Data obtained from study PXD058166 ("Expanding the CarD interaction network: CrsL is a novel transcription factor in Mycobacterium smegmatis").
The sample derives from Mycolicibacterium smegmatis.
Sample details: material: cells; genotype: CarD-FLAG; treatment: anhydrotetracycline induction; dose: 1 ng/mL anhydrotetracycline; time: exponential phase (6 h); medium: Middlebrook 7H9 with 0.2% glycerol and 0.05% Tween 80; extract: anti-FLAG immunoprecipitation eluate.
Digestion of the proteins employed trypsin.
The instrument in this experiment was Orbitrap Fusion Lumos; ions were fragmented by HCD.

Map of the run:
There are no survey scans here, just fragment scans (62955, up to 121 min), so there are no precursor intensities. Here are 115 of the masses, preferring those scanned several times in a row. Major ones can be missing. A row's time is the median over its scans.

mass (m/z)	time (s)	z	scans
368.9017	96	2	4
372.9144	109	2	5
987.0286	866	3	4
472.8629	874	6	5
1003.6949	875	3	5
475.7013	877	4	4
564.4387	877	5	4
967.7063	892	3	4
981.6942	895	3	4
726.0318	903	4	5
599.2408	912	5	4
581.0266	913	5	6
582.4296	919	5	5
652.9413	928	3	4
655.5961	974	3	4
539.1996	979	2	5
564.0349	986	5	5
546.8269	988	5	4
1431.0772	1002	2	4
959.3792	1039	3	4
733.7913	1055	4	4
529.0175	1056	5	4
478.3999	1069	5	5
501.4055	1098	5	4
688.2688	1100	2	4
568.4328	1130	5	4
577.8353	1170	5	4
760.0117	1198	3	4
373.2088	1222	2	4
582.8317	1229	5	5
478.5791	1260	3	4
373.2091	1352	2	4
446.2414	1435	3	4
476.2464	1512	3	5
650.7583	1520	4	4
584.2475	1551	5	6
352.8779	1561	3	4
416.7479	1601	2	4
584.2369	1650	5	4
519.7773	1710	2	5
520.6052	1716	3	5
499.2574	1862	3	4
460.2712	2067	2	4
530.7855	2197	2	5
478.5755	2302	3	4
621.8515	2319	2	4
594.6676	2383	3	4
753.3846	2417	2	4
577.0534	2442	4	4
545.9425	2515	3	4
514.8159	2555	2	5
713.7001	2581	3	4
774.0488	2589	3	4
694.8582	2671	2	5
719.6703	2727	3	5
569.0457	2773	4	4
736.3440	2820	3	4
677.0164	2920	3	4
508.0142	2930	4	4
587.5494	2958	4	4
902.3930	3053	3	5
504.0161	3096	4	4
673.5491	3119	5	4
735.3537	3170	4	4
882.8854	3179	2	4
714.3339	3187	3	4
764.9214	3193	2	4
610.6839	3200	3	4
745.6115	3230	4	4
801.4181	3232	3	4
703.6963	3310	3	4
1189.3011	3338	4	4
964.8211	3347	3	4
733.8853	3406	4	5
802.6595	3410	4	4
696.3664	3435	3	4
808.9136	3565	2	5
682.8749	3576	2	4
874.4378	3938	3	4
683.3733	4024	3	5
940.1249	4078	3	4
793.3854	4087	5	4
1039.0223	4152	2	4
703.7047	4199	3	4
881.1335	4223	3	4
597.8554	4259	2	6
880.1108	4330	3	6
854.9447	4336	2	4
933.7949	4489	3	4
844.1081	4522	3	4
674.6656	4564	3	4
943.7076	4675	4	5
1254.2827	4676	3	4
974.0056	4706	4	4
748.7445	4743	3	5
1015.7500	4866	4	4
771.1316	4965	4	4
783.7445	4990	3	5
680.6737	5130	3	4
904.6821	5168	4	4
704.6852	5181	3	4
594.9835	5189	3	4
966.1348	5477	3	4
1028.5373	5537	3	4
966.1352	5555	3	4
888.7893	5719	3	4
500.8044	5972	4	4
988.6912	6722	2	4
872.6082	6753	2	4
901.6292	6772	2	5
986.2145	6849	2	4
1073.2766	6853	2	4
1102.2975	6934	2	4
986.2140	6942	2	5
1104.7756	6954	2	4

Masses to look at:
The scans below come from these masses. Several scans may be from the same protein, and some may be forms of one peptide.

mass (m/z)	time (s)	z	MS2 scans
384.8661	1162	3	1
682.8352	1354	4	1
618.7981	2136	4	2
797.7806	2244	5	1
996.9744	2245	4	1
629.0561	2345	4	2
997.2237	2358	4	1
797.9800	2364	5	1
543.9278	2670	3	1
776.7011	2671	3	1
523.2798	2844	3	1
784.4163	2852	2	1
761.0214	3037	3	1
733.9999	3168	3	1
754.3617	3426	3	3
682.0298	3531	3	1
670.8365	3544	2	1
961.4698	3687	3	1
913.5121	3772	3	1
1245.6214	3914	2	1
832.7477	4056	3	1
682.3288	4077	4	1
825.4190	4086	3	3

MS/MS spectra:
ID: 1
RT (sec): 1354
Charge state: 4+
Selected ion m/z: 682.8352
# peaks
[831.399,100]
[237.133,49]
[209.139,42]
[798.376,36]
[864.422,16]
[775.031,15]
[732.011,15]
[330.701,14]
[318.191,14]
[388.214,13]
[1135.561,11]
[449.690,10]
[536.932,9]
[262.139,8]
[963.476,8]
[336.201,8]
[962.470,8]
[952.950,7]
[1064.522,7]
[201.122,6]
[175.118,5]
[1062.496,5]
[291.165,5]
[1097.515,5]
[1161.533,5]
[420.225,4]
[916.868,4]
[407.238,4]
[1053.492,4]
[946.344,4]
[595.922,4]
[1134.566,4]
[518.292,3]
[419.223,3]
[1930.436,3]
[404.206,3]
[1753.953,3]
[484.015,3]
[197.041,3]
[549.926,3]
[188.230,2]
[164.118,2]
Marked peaks:
mz,ion
175.12,y1
330.70,y5(2+)
388.21,y6(2+)
536.93,y13(3+)
1097.52,y19(2+)
732.01,y19(3+)
1161.53,y20(2+)
798.38,y21(3+)
831.40,y22(3+)
864.42,y23(3+)
237.13,b2
336.20,b3
407.24,b4
404.21,b8(2+)
1134.57,y9-H2O
1135.56,y9-NH3
952.95,y16-NH3(2+)
1053.49,y18-NH3(2+)
318.19,b3-H2O
209.14,a2
Ranking:
* HVVAQANSPTDENGRFTEDRVMVR (prob. 90%)
Source protein: DNA-directed RNA polymerase subunit beta (rpoB, P60281)

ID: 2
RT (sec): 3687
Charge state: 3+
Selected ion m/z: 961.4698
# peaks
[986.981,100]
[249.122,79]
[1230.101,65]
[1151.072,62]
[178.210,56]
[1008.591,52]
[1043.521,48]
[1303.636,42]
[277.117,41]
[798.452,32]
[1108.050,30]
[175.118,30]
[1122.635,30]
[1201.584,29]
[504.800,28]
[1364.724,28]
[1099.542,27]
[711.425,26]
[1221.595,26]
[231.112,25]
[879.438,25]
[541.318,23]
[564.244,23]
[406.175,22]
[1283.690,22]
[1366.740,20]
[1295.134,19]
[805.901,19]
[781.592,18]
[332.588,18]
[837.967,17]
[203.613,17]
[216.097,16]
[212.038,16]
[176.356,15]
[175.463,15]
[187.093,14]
Marked peaks:
mz,ion
175.12,y1
541.32,y4
711.43,y6
798.45,y7
1008.59,y9
504.80,y9(2+)
1122.64,y10
1364.72,y12
805.90,y14(2+)
879.44,y15(2+)
986.98,y17(2+)
1043.52,y18(2+)
1151.07,y20(2+)
1201.58,y21(2+)
1230.10,y22(2+)
1303.64,y23(2+)
277.12,b2
1221.60,y22-NH3(2+)
1295.13,y23-NH3(2+)
406.18,b3-H2O
564.24,b5-H2O
249.12,a2
216.10,int(SQ)
Ranking:
* EFFGTSQLSQFMDQNNPLSGLTHKR (prob. 99%)
Source protein: DNA-directed RNA polymerase subunit beta (rpoB, P60281)

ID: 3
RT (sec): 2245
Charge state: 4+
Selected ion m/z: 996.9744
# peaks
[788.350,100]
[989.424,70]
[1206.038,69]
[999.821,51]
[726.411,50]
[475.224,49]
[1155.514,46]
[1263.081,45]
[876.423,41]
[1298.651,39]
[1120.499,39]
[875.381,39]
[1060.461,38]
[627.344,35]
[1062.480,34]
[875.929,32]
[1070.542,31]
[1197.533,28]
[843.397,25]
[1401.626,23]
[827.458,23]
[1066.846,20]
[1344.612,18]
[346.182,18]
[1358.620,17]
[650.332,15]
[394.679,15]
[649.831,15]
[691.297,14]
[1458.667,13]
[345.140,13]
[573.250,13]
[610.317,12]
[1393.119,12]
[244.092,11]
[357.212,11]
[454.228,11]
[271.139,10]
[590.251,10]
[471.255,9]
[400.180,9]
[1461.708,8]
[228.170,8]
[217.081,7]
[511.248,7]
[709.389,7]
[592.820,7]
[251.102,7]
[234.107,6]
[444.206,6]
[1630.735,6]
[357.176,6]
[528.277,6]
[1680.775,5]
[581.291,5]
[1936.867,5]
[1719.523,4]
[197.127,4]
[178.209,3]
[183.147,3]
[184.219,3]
Marked peaks:
mz,ion
346.18,y3
475.22,y4
590.25,y5
691.30,y6
788.35,y7
394.68,y7(2+)
875.38,y8
989.42,y9
1060.46,y10
1358.62,y13
875.93,y16(2+)
1062.48,y19(2+)
1155.51,y21(2+)
1206.04,y22(2+)
1401.63,y25(2+)
228.17,b2
357.21,b3
471.26,b4
528.28,b5
627.34,b6
726.41,b7
827.46,b8
1070.54,b10
1298.65,b12
649.83,b12(2+)
1461.71,b13
843.40,b22(3+)
876.42,b23(3+)
1197.53,y22-NH3(2+)
1393.12,y25-NH3(2+)
454.23,b4-NH3
511.25,b5-NH3
610.32,b6-NH3
709.39,b7-NH3
217.08,int(TD)
244.09,int(EN)
271.14,int(NGV)
345.14,int(TDQ)
357.18,int(DQI)
400.18,int(VENG)
444.21,int(VTDQ)
650.33,b12(2+) iso1
Ranking:
* KVENGVVTDQIDYLTADEEDRHVVAQANSPTDENGR (prob. 99%)
Source protein: DNA-directed RNA polymerase subunit beta (rpoB, P60281)

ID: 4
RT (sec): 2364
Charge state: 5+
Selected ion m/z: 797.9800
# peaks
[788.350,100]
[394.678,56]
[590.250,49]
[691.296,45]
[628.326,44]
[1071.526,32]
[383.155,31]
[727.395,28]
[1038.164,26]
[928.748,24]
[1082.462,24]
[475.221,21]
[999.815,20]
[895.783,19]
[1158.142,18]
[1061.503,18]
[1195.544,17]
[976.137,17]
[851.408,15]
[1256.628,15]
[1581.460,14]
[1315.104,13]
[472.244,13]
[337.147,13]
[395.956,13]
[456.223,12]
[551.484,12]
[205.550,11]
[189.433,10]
Relative to scan 3, the neutral mass is about 1.00 Da heavier. The peaks in common include that scan's y4, y5, y6, y7 and y7(2+). Shifted by that mass: scan 3's b6 to 628.33, b7 to 727.40, b10 to 1071.53.
Marked peaks:
mz,ion
475.22,y4
590.25,y5
691.30,y6
788.35,y7
394.68,y7(2+)
628.33,b6
727.40,b7
1071.53,b10
976.14,b26(3+)
999.82,b27(3+)
337.15,y6-H2O(2+)
Ranking:
* KVEN[+0.9840]GVVTDQIDYLTADEEDRHVVAQANSPTDENGR (prob. 85%)
Source protein: DNA-directed RNA polymerase subunit beta (rpoB, P60281)

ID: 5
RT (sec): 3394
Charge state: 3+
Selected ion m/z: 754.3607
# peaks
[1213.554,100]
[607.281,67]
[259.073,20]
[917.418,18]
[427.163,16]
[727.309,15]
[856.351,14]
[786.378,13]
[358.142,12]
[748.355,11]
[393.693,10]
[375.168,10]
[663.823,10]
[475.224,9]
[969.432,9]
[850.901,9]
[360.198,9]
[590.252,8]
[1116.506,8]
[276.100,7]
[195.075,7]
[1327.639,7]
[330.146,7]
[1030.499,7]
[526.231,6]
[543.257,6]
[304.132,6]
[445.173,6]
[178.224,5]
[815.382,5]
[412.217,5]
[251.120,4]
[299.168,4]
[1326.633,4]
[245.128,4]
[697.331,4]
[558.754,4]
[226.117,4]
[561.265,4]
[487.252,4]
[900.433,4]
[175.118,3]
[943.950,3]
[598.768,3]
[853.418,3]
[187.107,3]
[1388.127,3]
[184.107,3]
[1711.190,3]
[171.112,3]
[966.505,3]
Marked peaks:
mz,ion
175.12,y1
360.20,y3
475.22,y4
590.25,y5
727.31,y6
856.35,y7
969.43,y8
1116.51,y9
558.75,y9(2+)
1213.55,y10
607.28,y10(2+)
1326.63,y11
663.82,y11(2+)
815.38,y14(2+)
850.90,y15(2+)
900.43,y16(2+)
943.95,y17(2+)
276.10,b2
375.17,b3
561.27,b5
598.77,y10-NH3(2+)
259.07,b2-NH3
358.14,b3-NH3
445.17,b4-NH3
543.26,b5-H2O
786.38,b8-H2O
917.42,b9-H2O
1030.50,b10-H2O
748.36,prec-H2O(3+)
171.11,int(VA)
187.11,int(VS)
245.13,int(MI)
304.13,int(TAM)
487.25,int(PFLE)
1327.64,y11 iso1
Ranking:
* QM[+15.9949]VSVATAMIPFLEHDDANR (prob. 99%)
Source protein: DNA-directed RNA polymerase subunit beta (rpoB, P60281)

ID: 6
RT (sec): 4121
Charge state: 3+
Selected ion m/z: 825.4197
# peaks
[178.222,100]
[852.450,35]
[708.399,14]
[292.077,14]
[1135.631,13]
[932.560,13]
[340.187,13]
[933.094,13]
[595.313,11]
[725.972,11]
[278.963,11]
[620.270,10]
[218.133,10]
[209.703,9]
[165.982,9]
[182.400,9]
Marked peaks:
mz,ion
595.31,y5
708.40,y6
852.45,y8
1135.63,y11
292.08,b2
340.19,int(PIE)
Ranking:
* MC[+57.0215]PIETPEGPNIGLIGSLSVYAR (prob. 60%)
Source protein: DNA-directed RNA polymerase subunit beta (rpoB, P60281), if the peptide is right

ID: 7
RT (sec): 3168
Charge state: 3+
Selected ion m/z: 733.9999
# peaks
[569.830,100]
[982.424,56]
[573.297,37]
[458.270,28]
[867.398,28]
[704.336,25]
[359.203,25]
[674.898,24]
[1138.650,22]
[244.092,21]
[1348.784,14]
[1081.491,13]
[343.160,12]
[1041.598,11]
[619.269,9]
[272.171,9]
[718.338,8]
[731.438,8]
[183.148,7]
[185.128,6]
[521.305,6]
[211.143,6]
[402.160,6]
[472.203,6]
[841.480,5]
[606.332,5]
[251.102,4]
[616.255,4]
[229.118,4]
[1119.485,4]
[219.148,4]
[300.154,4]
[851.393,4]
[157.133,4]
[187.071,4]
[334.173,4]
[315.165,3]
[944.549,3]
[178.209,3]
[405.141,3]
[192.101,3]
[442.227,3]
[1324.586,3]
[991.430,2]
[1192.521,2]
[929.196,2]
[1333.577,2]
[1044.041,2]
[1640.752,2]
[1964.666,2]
Marked peaks:
mz,ion
272.17,y2
359.20,y3
458.27,y4
573.30,y5
704.34,y6
867.40,y7
982.42,y8
1081.49,y9
1324.59,y11
244.09,b3
343.16,b4
472.20,b5
619.27,b6
718.34,b7
991.43,b10
1119.49,b11
1333.58,b13
1192.52,y10-NH3
315.17,a4
187.07,int(GE)
229.12,int(EV)
334.17,int(FVS)
402.16,int(SADQ)
Ranking:
* GGEVEFVSADQVDYMDVSPR (prob. 99%)
Source protein: DNA-directed RNA polymerase subunit beta (rpoB, P60281)

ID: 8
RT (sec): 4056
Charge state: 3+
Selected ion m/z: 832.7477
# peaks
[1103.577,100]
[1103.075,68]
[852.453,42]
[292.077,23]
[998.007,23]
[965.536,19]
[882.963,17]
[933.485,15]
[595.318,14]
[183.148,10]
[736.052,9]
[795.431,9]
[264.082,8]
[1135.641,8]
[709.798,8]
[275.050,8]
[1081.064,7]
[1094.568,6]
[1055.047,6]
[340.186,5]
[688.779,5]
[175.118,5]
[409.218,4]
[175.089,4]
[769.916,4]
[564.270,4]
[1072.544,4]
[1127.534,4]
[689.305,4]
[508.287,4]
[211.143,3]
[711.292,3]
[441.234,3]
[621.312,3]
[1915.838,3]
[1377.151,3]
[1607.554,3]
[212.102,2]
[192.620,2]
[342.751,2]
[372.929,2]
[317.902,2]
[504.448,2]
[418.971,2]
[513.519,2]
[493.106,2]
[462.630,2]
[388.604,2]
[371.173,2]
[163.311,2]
Marked peaks:
mz,ion
175.12,y1
409.22,y3
508.29,y4
595.32,y5
795.43,y7
852.45,y8
965.54,y9
1135.64,y11
882.96,y17(2+)
933.49,y18(2+)
998.01,y19(2+)
1103.08,y21(2+)
292.08,b2
1094.57,y21-NH3(2+)
264.08,a2
183.15,int(PI-CO)
211.14,int(PI)
212.10,int(PN)
340.19,int(PIE)
371.17,int(C[+57.0215]PI)
441.23,int(PIET)
689.31,int(PIETPE[+21.9819])
1103.58,y21(2+) iso1
Ranking:
* MC[+57.0215]PIETPEGPNIGLIGSLSVYAR and a sodium ion in place of a proton (+21.982 Da), position not fixed by the fragments (prob. 90%)
Source protein: DNA-directed RNA polymerase subunit beta (rpoB, P60281)

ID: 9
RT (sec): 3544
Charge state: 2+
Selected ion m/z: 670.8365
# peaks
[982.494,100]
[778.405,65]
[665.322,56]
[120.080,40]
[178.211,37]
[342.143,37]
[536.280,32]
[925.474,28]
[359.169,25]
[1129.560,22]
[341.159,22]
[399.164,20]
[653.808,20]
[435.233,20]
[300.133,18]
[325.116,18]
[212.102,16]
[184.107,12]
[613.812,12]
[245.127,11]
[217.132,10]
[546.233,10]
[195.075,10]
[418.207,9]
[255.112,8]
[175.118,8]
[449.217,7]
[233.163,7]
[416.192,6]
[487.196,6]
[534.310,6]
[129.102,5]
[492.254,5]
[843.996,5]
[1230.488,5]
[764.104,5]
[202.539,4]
Marked peaks:
mz,ion
175.12,y1
435.23,y3
536.28,y4
665.32,y5
778.41,y6
925.47,y7
982.49,y8
1129.56,y9
613.81,y10(2+)
212.10,b2
359.17,b3
416.19,b4
418.21,y3-NH3
195.08,b2-NH3
341.16,b3-H2O
342.14,b3-NH3
399.16,b4-NH3
546.23,b5-NH3
184.11,a2
217.13,int(PF-CO)
245.13,int(PF)
449.22,int(PFGF)
120.08,immonium F
Ranking:
* NPFGFIETPYR (prob. 99%)
Source protein: DNA-directed RNA polymerase subunit beta (rpoB, P60281)

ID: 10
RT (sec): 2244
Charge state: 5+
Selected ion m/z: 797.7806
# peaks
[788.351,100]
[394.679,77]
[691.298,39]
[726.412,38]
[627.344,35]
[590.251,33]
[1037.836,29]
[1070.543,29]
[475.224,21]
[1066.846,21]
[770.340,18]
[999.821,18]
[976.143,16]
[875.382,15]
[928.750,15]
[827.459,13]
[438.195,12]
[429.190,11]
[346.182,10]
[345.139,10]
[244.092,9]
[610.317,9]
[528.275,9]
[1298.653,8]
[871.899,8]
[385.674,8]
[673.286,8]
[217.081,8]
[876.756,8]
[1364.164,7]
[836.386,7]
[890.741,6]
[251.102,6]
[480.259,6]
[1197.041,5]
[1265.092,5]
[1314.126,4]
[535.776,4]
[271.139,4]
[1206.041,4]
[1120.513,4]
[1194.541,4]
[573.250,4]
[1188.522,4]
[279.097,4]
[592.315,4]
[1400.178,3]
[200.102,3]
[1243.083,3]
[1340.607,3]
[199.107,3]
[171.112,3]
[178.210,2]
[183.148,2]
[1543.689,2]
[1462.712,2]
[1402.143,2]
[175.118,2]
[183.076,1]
The same neutral mass as scan 3, in a different charge state and at about the same time. Shared peaks include that scan's y3, y4, y5, y6, y7, y7(2+), y8 and y22(2+).
Marked peaks:
mz,ion
175.12,y1
346.18,y3
475.22,y4
590.25,y5
691.30,y6
788.35,y7
394.68,y7(2+)
875.38,y8
438.20,y8(2+)
1188.52,y11
1206.04,y22(2+)
528.28,b5
627.34,b6
726.41,b7
827.46,b8
1070.54,b10
535.78,b10(2+)
592.32,b11(2+)
1298.65,b12
1314.13,b23(2+)
673.29,y6-H2O
770.34,y7-H2O
385.67,y7-H2O(2+)
429.19,y8-H2O(2+)
1340.61,y13-H2O
1197.04,y22-H2O(2+)
610.32,b6-NH3
171.11,int(VA)
199.11,int(PT)
200.10,int(AQ)
217.08,int(TD)
244.09,int(EN)
251.10,int(DY-CO)
271.14,int(NGV)
279.10,int(DY)
345.14,int(TDQ)
Ranking:
* KVENGVVTDQIDYLTADEEDRHVVAQANSPTDENGR (prob. 90%)
Source protein: DNA-directed RNA polymerase subunit beta (rpoB, P60281)

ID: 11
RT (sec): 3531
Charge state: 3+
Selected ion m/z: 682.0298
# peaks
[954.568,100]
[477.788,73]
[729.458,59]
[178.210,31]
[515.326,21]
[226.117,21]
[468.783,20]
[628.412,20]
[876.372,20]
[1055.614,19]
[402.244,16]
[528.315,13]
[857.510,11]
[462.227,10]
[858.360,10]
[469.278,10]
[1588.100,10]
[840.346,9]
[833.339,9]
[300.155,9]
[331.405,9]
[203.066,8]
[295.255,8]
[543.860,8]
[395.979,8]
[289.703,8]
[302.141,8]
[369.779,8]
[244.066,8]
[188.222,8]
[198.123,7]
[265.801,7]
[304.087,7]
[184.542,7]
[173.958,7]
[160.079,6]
Marked peaks:
mz,ion
402.24,y3
515.33,y4
628.41,y5
729.46,y6
857.51,y7
954.57,y8
477.79,y8(2+)
1055.61,y9
528.32,y9(2+)
876.37,b8
468.78,y8-H2O(2+)
469.28,y8-NH3(2+)
858.36,b8-H2O
198.12,int(PQ-CO)
226.12,int(PQ)
300.16,int(VEA)
Ranking:
* MTTQDVEAITPQTLINIR (prob. 90%)
Source protein: DNA-directed RNA polymerase subunit beta (rpoB, P60281)

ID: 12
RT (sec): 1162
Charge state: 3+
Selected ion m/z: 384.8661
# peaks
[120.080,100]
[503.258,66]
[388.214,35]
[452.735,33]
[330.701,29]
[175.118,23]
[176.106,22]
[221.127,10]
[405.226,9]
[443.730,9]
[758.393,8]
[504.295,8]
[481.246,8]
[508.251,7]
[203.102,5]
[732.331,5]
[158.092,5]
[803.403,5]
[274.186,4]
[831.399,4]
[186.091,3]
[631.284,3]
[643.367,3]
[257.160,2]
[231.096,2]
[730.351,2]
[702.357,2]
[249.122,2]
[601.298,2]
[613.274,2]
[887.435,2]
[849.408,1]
Compared with scan 1, this peptide measures about 1575.74 Da lighter. Recurring here: that scan's y1, y5(2+) and y6(2+).
Marked peaks:
mz,ion
175.12,y1
274.19,y2
405.23,y3
504.30,y4
330.70,y5(2+)
388.21,y6(2+)
452.74,y7(2+)
503.26,y8(2+)
249.12,b2
158.09,y1-NH3
257.16,y2-NH3
643.37,y5-NH3
758.39,y6-NH3
887.44,y7-NH3
443.73,y7-H2O(2+)
631.28,b5-H2O
730.35,b6-H2O
221.13,a2
203.10,int(TE-CO)
231.10,int(TE)
120.08,immonium F
Ranking:
* FTEDRVMVR (prob. 99%)
Source protein: DNA-directed RNA polymerase subunit beta (rpoB, P60281)

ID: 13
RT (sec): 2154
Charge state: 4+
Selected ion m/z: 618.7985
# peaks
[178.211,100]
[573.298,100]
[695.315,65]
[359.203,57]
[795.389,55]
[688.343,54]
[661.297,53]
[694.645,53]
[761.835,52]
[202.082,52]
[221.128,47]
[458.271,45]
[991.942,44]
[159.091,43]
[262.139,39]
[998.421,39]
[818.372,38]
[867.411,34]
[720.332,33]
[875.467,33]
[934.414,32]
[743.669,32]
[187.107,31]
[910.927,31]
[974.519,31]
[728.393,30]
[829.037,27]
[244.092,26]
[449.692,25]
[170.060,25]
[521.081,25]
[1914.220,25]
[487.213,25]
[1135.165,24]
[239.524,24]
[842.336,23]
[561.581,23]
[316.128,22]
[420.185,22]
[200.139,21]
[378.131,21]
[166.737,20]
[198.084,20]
Relative to scan 7, this peptide measures about 272.19 Da heavier. Recurring here: that scan's y3, y4 and y5.
Marked peaks:
mz,ion
359.20,y3
458.27,y4
573.30,y5
720.33,y6
998.42,y8
728.39,b7
875.47,b8
974.52,b9
688.34,b13(2+)
795.39,b15(2+)
221.13,y4-NH3(2+)
244.09,int(GGE)
Ranking:
* KKGGEVEFVSADQVDYM[+15.9949]DVSPR (prob. 90%)
Source protein: DNA-directed RNA polymerase subunit beta (rpoB, P60281)

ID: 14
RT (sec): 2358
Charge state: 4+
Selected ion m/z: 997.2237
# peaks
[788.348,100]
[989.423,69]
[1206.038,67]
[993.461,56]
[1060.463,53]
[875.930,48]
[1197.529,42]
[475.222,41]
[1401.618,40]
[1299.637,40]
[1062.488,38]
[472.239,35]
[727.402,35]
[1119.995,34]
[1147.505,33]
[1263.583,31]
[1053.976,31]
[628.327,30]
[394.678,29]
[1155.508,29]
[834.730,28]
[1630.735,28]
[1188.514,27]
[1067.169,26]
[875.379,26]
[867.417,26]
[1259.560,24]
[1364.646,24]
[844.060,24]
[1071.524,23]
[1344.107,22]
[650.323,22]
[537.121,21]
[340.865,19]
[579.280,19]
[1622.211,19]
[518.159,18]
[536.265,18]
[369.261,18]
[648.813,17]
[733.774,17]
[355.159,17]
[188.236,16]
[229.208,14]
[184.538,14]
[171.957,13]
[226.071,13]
The same neutral mass as scan 4, at another charge and at about the same time. Recurring here: scan 4's b6, b7, b10, y4, y7 and y7(2+).
Marked peaks:
mz,ion
475.22,y4
788.35,y7
394.68,y7(2+)
875.38,y8
989.42,y9
1060.46,y10
1188.51,y11
1259.56,y12
875.93,y16(2+)
1062.49,y19(2+)
1120.00,y20(2+)
1155.51,y21(2+)
1206.04,y22(2+)
1344.11,y24(2+)
1401.62,y25(2+)
472.24,b4
628.33,b6
727.40,b7
1071.52,b10
536.27,b10(2+)
1299.64,b12
650.32,b12(2+)
867.42,y16-NH3(2+)
1053.98,y19-NH3(2+)
1197.53,y22-NH3(2+)
Ranking:
* KVEN[+0.9840]GVVTDQIDYLTADEEDRHVVAQANSPTDENGR (prob. 95%)
Source protein: DNA-directed RNA polymerase subunit beta (rpoB, P60281)

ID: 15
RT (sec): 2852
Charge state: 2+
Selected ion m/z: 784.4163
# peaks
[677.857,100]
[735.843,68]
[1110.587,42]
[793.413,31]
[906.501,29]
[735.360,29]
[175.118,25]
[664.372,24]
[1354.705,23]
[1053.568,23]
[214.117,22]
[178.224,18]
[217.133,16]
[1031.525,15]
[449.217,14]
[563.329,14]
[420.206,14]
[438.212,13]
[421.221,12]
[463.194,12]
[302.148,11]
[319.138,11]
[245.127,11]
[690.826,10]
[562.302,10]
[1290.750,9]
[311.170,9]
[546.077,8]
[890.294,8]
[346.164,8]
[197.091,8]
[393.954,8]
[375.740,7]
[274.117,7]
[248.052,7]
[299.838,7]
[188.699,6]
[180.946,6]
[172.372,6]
Marked peaks:
mz,ion
563.33,y4
664.37,y5
793.41,y6
906.50,y7
1053.57,y8
1110.59,y9
1354.71,y11
677.86,y11(2+)
214.12,b2
311.17,b3
197.09,b2-NH3
217.13,int(PF-CO)
245.13,int(PF)
302.15,int(PFG)
449.22,int(PFGF)
562.30,int(PFGFI)
Ranking:
* VNPFGFIETPYRK (prob. 99%)
Source protein: DNA-directed RNA polymerase subunit beta (rpoB, P60281)

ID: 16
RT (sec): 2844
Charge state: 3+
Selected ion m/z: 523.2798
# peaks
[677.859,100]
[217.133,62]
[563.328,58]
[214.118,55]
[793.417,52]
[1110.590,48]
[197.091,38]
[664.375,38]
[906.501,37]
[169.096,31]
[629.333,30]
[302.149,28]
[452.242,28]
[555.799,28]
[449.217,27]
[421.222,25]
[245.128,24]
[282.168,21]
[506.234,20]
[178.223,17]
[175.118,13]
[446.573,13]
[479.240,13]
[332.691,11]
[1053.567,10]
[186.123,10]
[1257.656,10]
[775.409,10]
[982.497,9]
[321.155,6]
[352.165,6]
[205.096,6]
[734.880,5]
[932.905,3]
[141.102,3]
Same neutral mass as scan 15, at another charge and at about the same time. The peaks in common include that scan's b2, y4, y5, y6, y7, y8, y9 and y11(2+).
Marked peaks:
mz,ion
563.33,y4
282.17,y4(2+)
664.38,y5
332.69,y5(2+)
793.42,y6
906.50,y7
1053.57,y8
1110.59,y9
555.80,y9(2+)
1257.66,y10
629.33,y10(2+)
677.86,y11(2+)
452.24,y11(3+)
734.88,y12(2+)
214.12,b2
775.41,b7
197.09,b2-NH3
186.12,a2
205.10,int(FG)
217.13,int(PF-CO)
245.13,int(PF)
302.15,int(PFG)
352.17,int(FGF)
449.22,int(PFGF)
Ranking:
* VNPFGFIETPYRK (prob. 99%)
Source protein: DNA-directed RNA polymerase subunit beta (rpoB, P60281)

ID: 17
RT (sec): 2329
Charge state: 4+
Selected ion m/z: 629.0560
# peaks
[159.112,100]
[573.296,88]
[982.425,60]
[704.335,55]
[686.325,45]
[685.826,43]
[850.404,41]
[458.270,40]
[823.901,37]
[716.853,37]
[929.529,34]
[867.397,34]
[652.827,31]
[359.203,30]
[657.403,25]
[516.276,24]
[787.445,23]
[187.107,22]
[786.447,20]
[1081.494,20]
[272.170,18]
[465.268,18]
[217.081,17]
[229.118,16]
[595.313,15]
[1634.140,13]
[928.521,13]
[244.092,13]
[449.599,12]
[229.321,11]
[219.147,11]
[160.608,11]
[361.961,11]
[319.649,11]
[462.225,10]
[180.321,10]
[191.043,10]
Marked peaks:
mz,ion
272.17,y2
359.20,y3
458.27,y4
573.30,y5
704.34,y6
867.40,y7
982.43,y8
1081.49,y9
516.28,b9(2+)
595.31,b11(2+)
652.83,b12(2+)
716.85,b13(2+)
823.90,b15(2+)
686.33,y6-H2O
159.11,int(VS-CO)
187.11,int(VS)
229.12,int(EV)
244.09,int(DQ)
Ranking:
* [+57.0215]-KKGGEVEFVSADQVDYMDVSPR (prob. 35%)
* K[+57.0215]KGGEVEFVSADQVDYMDVSPR (prob. 15%)
* KK[+57.0215]GGEVEFVSADQVDYMDVSPR (prob. 10%)
The site of the modification is ambiguous.
Source protein: DNA-directed RNA polymerase subunit beta (rpoB, P60281), if the peptide is right

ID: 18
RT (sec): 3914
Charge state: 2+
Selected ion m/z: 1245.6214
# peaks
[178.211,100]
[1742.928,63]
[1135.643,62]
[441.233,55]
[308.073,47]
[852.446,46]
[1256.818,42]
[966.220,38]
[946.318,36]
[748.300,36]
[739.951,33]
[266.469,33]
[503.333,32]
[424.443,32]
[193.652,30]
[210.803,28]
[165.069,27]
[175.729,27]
Marked peaks:
mz,ion
852.45,y8
1135.64,y11
1742.93,y17
308.07,b2
748.30,b6
441.23,int(PIET)
Ranking:
* M[+15.9949]C[+57.0215]PIETPEGPNIGLIGSLSVYAR (prob. 60%)
Source protein: DNA-directed RNA polymerase subunit beta (rpoB, P60281), if the peptide is right

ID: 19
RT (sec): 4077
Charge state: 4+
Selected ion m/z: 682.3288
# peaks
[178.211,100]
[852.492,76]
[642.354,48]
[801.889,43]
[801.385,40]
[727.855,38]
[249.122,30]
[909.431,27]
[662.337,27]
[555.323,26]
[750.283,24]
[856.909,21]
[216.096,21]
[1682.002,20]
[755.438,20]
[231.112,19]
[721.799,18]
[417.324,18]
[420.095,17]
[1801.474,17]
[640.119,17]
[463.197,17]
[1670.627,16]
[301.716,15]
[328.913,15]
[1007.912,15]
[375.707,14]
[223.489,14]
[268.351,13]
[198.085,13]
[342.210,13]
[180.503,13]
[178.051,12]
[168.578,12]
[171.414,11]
Against scan 2, the neutral mass is about 156.10 Da lighter. Shifted by that mass, divided by the ion's charge: scan 2's y6 to 555.32 (y5 here), y7 to 642.35 (y6 here), y9 to 852.49 (y8 here), y14(2+) to 727.86 (y13(2+) here), y15(2+) to 801.39 (y14(2+) here).
Marked peaks:
mz,ion
555.32,y5
642.35,y6
755.44,y7
852.49,y8
662.34,y12(2+)
727.86,y13(2+)
801.39,y14(2+)
856.91,y15-NH3(2+)
463.20,b4-H2O
249.12,a2
909.43,prec(3+)
801.89,y14(2+) iso1
Ranking:
* EFFGTSQLSQFMDQNNPLSGLTHK (prob. 90%)
Source protein: DNA-directed RNA polymerase subunit beta (rpoB, P60281)

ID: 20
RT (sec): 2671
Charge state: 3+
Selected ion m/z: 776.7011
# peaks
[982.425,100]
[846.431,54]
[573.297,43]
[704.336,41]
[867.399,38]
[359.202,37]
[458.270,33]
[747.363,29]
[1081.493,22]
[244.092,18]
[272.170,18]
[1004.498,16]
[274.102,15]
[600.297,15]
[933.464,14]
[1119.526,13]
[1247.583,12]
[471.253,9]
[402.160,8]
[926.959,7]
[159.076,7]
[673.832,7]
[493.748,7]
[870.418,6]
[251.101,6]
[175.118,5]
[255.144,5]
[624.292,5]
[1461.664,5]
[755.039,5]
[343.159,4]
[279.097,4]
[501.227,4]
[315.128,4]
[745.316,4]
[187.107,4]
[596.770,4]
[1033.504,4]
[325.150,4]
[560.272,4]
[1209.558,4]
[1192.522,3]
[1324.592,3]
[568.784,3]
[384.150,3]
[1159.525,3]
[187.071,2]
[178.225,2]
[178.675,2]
Compared with scan 7, this peptide measures about 128.10 Da heavier. Shared peaks include that scan's y2, y3, y4, y5, y6, y7, y8 and y9. Moved by the same mass: scan 7's b4 to 471.25 (b5 here), b5 to 600.30 (b6 here), b6 to 747.36 (b7 here), b7 to 846.43 (b8 here), b10 to 1119.53 (b11 here).
Marked peaks:
mz,ion
175.12,y1
272.17,y2
359.20,y3
458.27,y4
573.30,y5
704.34,y6
867.40,y7
982.43,y8
1081.49,y9
1209.56,y10
471.25,b5
600.30,b6
747.36,b7
846.43,b8
933.46,b9
1004.50,b10
1119.53,b11
560.27,b11(2+)
1247.58,b12
624.29,b12(2+)
673.83,b13(2+)
255.14,y2-NH3
1192.52,y10-NH3
596.77,y10-NH3(2+)
493.75,b10-H2O(2+)
159.08,int(SA)
187.07,int(GE)
187.11,int(VS)
244.09,int(DQ)
251.10,int(DY-CO)
274.10,int(SAD)
279.10,int(DY)
315.13,int(ADQ)
343.16,int(DQV)
402.16,int(SADQ)
Ranking:
* KGGEVEFVSADQVDYMDVSPR (prob. 99%)
Source protein: DNA-directed RNA polymerase subunit beta (rpoB, P60281)

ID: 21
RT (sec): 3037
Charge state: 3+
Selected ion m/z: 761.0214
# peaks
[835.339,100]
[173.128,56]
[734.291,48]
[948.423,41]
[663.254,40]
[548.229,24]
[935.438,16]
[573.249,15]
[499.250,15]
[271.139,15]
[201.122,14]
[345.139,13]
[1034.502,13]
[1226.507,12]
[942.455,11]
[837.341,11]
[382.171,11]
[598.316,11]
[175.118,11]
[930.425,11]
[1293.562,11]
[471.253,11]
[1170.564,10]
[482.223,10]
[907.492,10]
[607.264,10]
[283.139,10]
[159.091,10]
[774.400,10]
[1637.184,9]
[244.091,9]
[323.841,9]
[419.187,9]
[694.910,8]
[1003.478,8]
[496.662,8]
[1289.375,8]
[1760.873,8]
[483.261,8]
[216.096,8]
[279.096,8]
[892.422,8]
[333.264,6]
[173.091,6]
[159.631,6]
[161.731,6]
Marked peaks:
mz,ion
175.12,y1
419.19,y3
548.23,y4
663.25,y5
734.29,y6
835.34,y7
948.42,y8
1226.51,y10
499.25,b5
598.32,b6
942.46,b9
1170.56,b11
382.17,b4-H2O
482.22,b5-NH3
201.12,a2
471.25,a5
173.09,int(TA)
216.10,int(EN-CO)
244.09,int(EN)
271.14,int(NGV)
279.10,int(DY)
345.14,int(TDQ)
Ranking:
* VENGVVTDQIDYLTADEEDR (prob. 99%)
Source protein: DNA-directed RNA polymerase subunit beta (rpoB, P60281)

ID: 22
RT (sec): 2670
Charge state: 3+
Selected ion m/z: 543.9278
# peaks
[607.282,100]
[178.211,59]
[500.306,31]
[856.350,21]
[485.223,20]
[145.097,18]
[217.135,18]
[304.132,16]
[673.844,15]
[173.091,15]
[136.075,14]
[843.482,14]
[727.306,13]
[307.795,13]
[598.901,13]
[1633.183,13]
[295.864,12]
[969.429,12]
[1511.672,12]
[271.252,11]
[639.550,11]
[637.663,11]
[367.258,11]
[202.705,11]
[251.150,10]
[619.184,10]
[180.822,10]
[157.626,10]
Relative to scan 5, this peptide measures about 631.30 Da lighter. Recurring here: scan 5's y6, y7, y8 and y10(2+).
Marked peaks:
mz,ion
727.31,y6
856.35,y7
969.43,y8
485.22,y8(2+)
607.28,y10(2+)
173.09,b2
304.13,b3
1511.67,y13-NH3
145.10,a2
Ranking:
* TAMIPFLEHDDANR (prob. 90%)
Source protein: DNA-directed RNA polymerase subunit beta (rpoB, P60281)

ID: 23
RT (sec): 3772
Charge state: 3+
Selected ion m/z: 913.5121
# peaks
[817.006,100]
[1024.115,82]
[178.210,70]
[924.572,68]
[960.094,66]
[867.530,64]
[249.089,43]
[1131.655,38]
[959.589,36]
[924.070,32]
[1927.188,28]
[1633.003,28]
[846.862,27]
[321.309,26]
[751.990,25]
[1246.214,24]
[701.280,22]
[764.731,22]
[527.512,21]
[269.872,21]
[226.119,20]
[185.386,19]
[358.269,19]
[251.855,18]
Marked peaks:
mz,ion
1633.00,y15
817.01,y15(2+)
867.53,y16(2+)
924.07,y17(2+)
959.59,y18(2+)
1024.12,y19(2+)
249.09,b2
226.12,int(PQ)
924.57,y17(2+) iso1
960.09,y18(2+) iso1
Ranking:
* M[+15.9949]TTQDVEAITPQTLINIRPVVAAIK (prob. 90%)
Source protein: DNA-directed RNA polymerase subunit beta (rpoB, P60281)

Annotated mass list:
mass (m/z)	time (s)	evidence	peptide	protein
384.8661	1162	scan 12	FTEDRVMVR	rpoB
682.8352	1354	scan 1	HVVAQANSPTDENGRFTEDRVMVR	rpoB
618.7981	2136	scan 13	KKGGEVEFVSADQVDYM[+15.9949]DVSPR	rpoB
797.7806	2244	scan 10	KVENGVVTDQIDYLTADEEDRHVVAQANSPTDENGR	rpoB
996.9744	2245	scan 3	KVENGVVTDQIDYLTADEEDRHVVAQANSPTDENGR	rpoB
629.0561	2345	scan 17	[+57.0215]-KKGGEVEFVSADQVDYMDVSPR (only a guess)	rpoB, if the peptide is right
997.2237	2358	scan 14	KVEN[+0.9840]GVVTDQIDYLTADEEDRHVVAQANSPTDENGR	rpoB
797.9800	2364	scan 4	KVEN[+0.9840]GVVTDQIDYLTADEEDRHVVAQANSPTDENGR	rpoB
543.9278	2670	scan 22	TAMIPFLEHDDANR	rpoB
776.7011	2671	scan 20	KGGEVEFVSADQVDYMDVSPR	rpoB
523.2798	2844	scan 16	VNPFGFIETPYRK	rpoB
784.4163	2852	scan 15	VNPFGFIETPYRK	rpoB
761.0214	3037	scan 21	VENGVVTDQIDYLTADEEDR	rpoB
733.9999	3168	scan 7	GGEVEFVSADQVDYMDVSPR	rpoB
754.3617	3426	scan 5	QM[+15.9949]VSVATAMIPFLEHDDANR	rpoB
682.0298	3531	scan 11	MTTQDVEAITPQTLINIR	rpoB
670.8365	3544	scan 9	NPFGFIETPYR	rpoB
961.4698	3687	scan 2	EFFGTSQLSQFMDQNNPLSGLTHKR	rpoB
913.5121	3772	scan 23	M[+15.9949]TTQDVEAITPQTLINIRPVVAAIK	rpoB
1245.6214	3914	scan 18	M[+15.9949]C[+57.0215]PIETPEGPNIGLIGSLSVYAR (uncertain)	rpoB, if the peptide is right
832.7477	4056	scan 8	MC[+57.0215]PIETPEGPNIGLIGSLSVYAR with a sodium ion in place of a proton (+21.982 Da) (unlocalised)	rpoB
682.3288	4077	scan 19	EFFGTSQLSQFMDQNNPLSGLTHK	rpoB
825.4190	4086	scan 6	MC[+57.0215]PIETPEGPNIGLIGSLSVYAR (uncertain)	rpoB, if the peptide is right

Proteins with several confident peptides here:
- Scans 1, 2, 3, 4, 5, 7, 8, 9, 10, 11, 12, 13, 14, 15, 16, 19, 20, 21, 22 and 23: 16 peptides of DNA-directed RNA polymerase subunit beta (rpoB, P60281). These scans cover residues 395-444 and 474-595 of its 1169 residues. Scans 6, 17 and 18 may belong here too.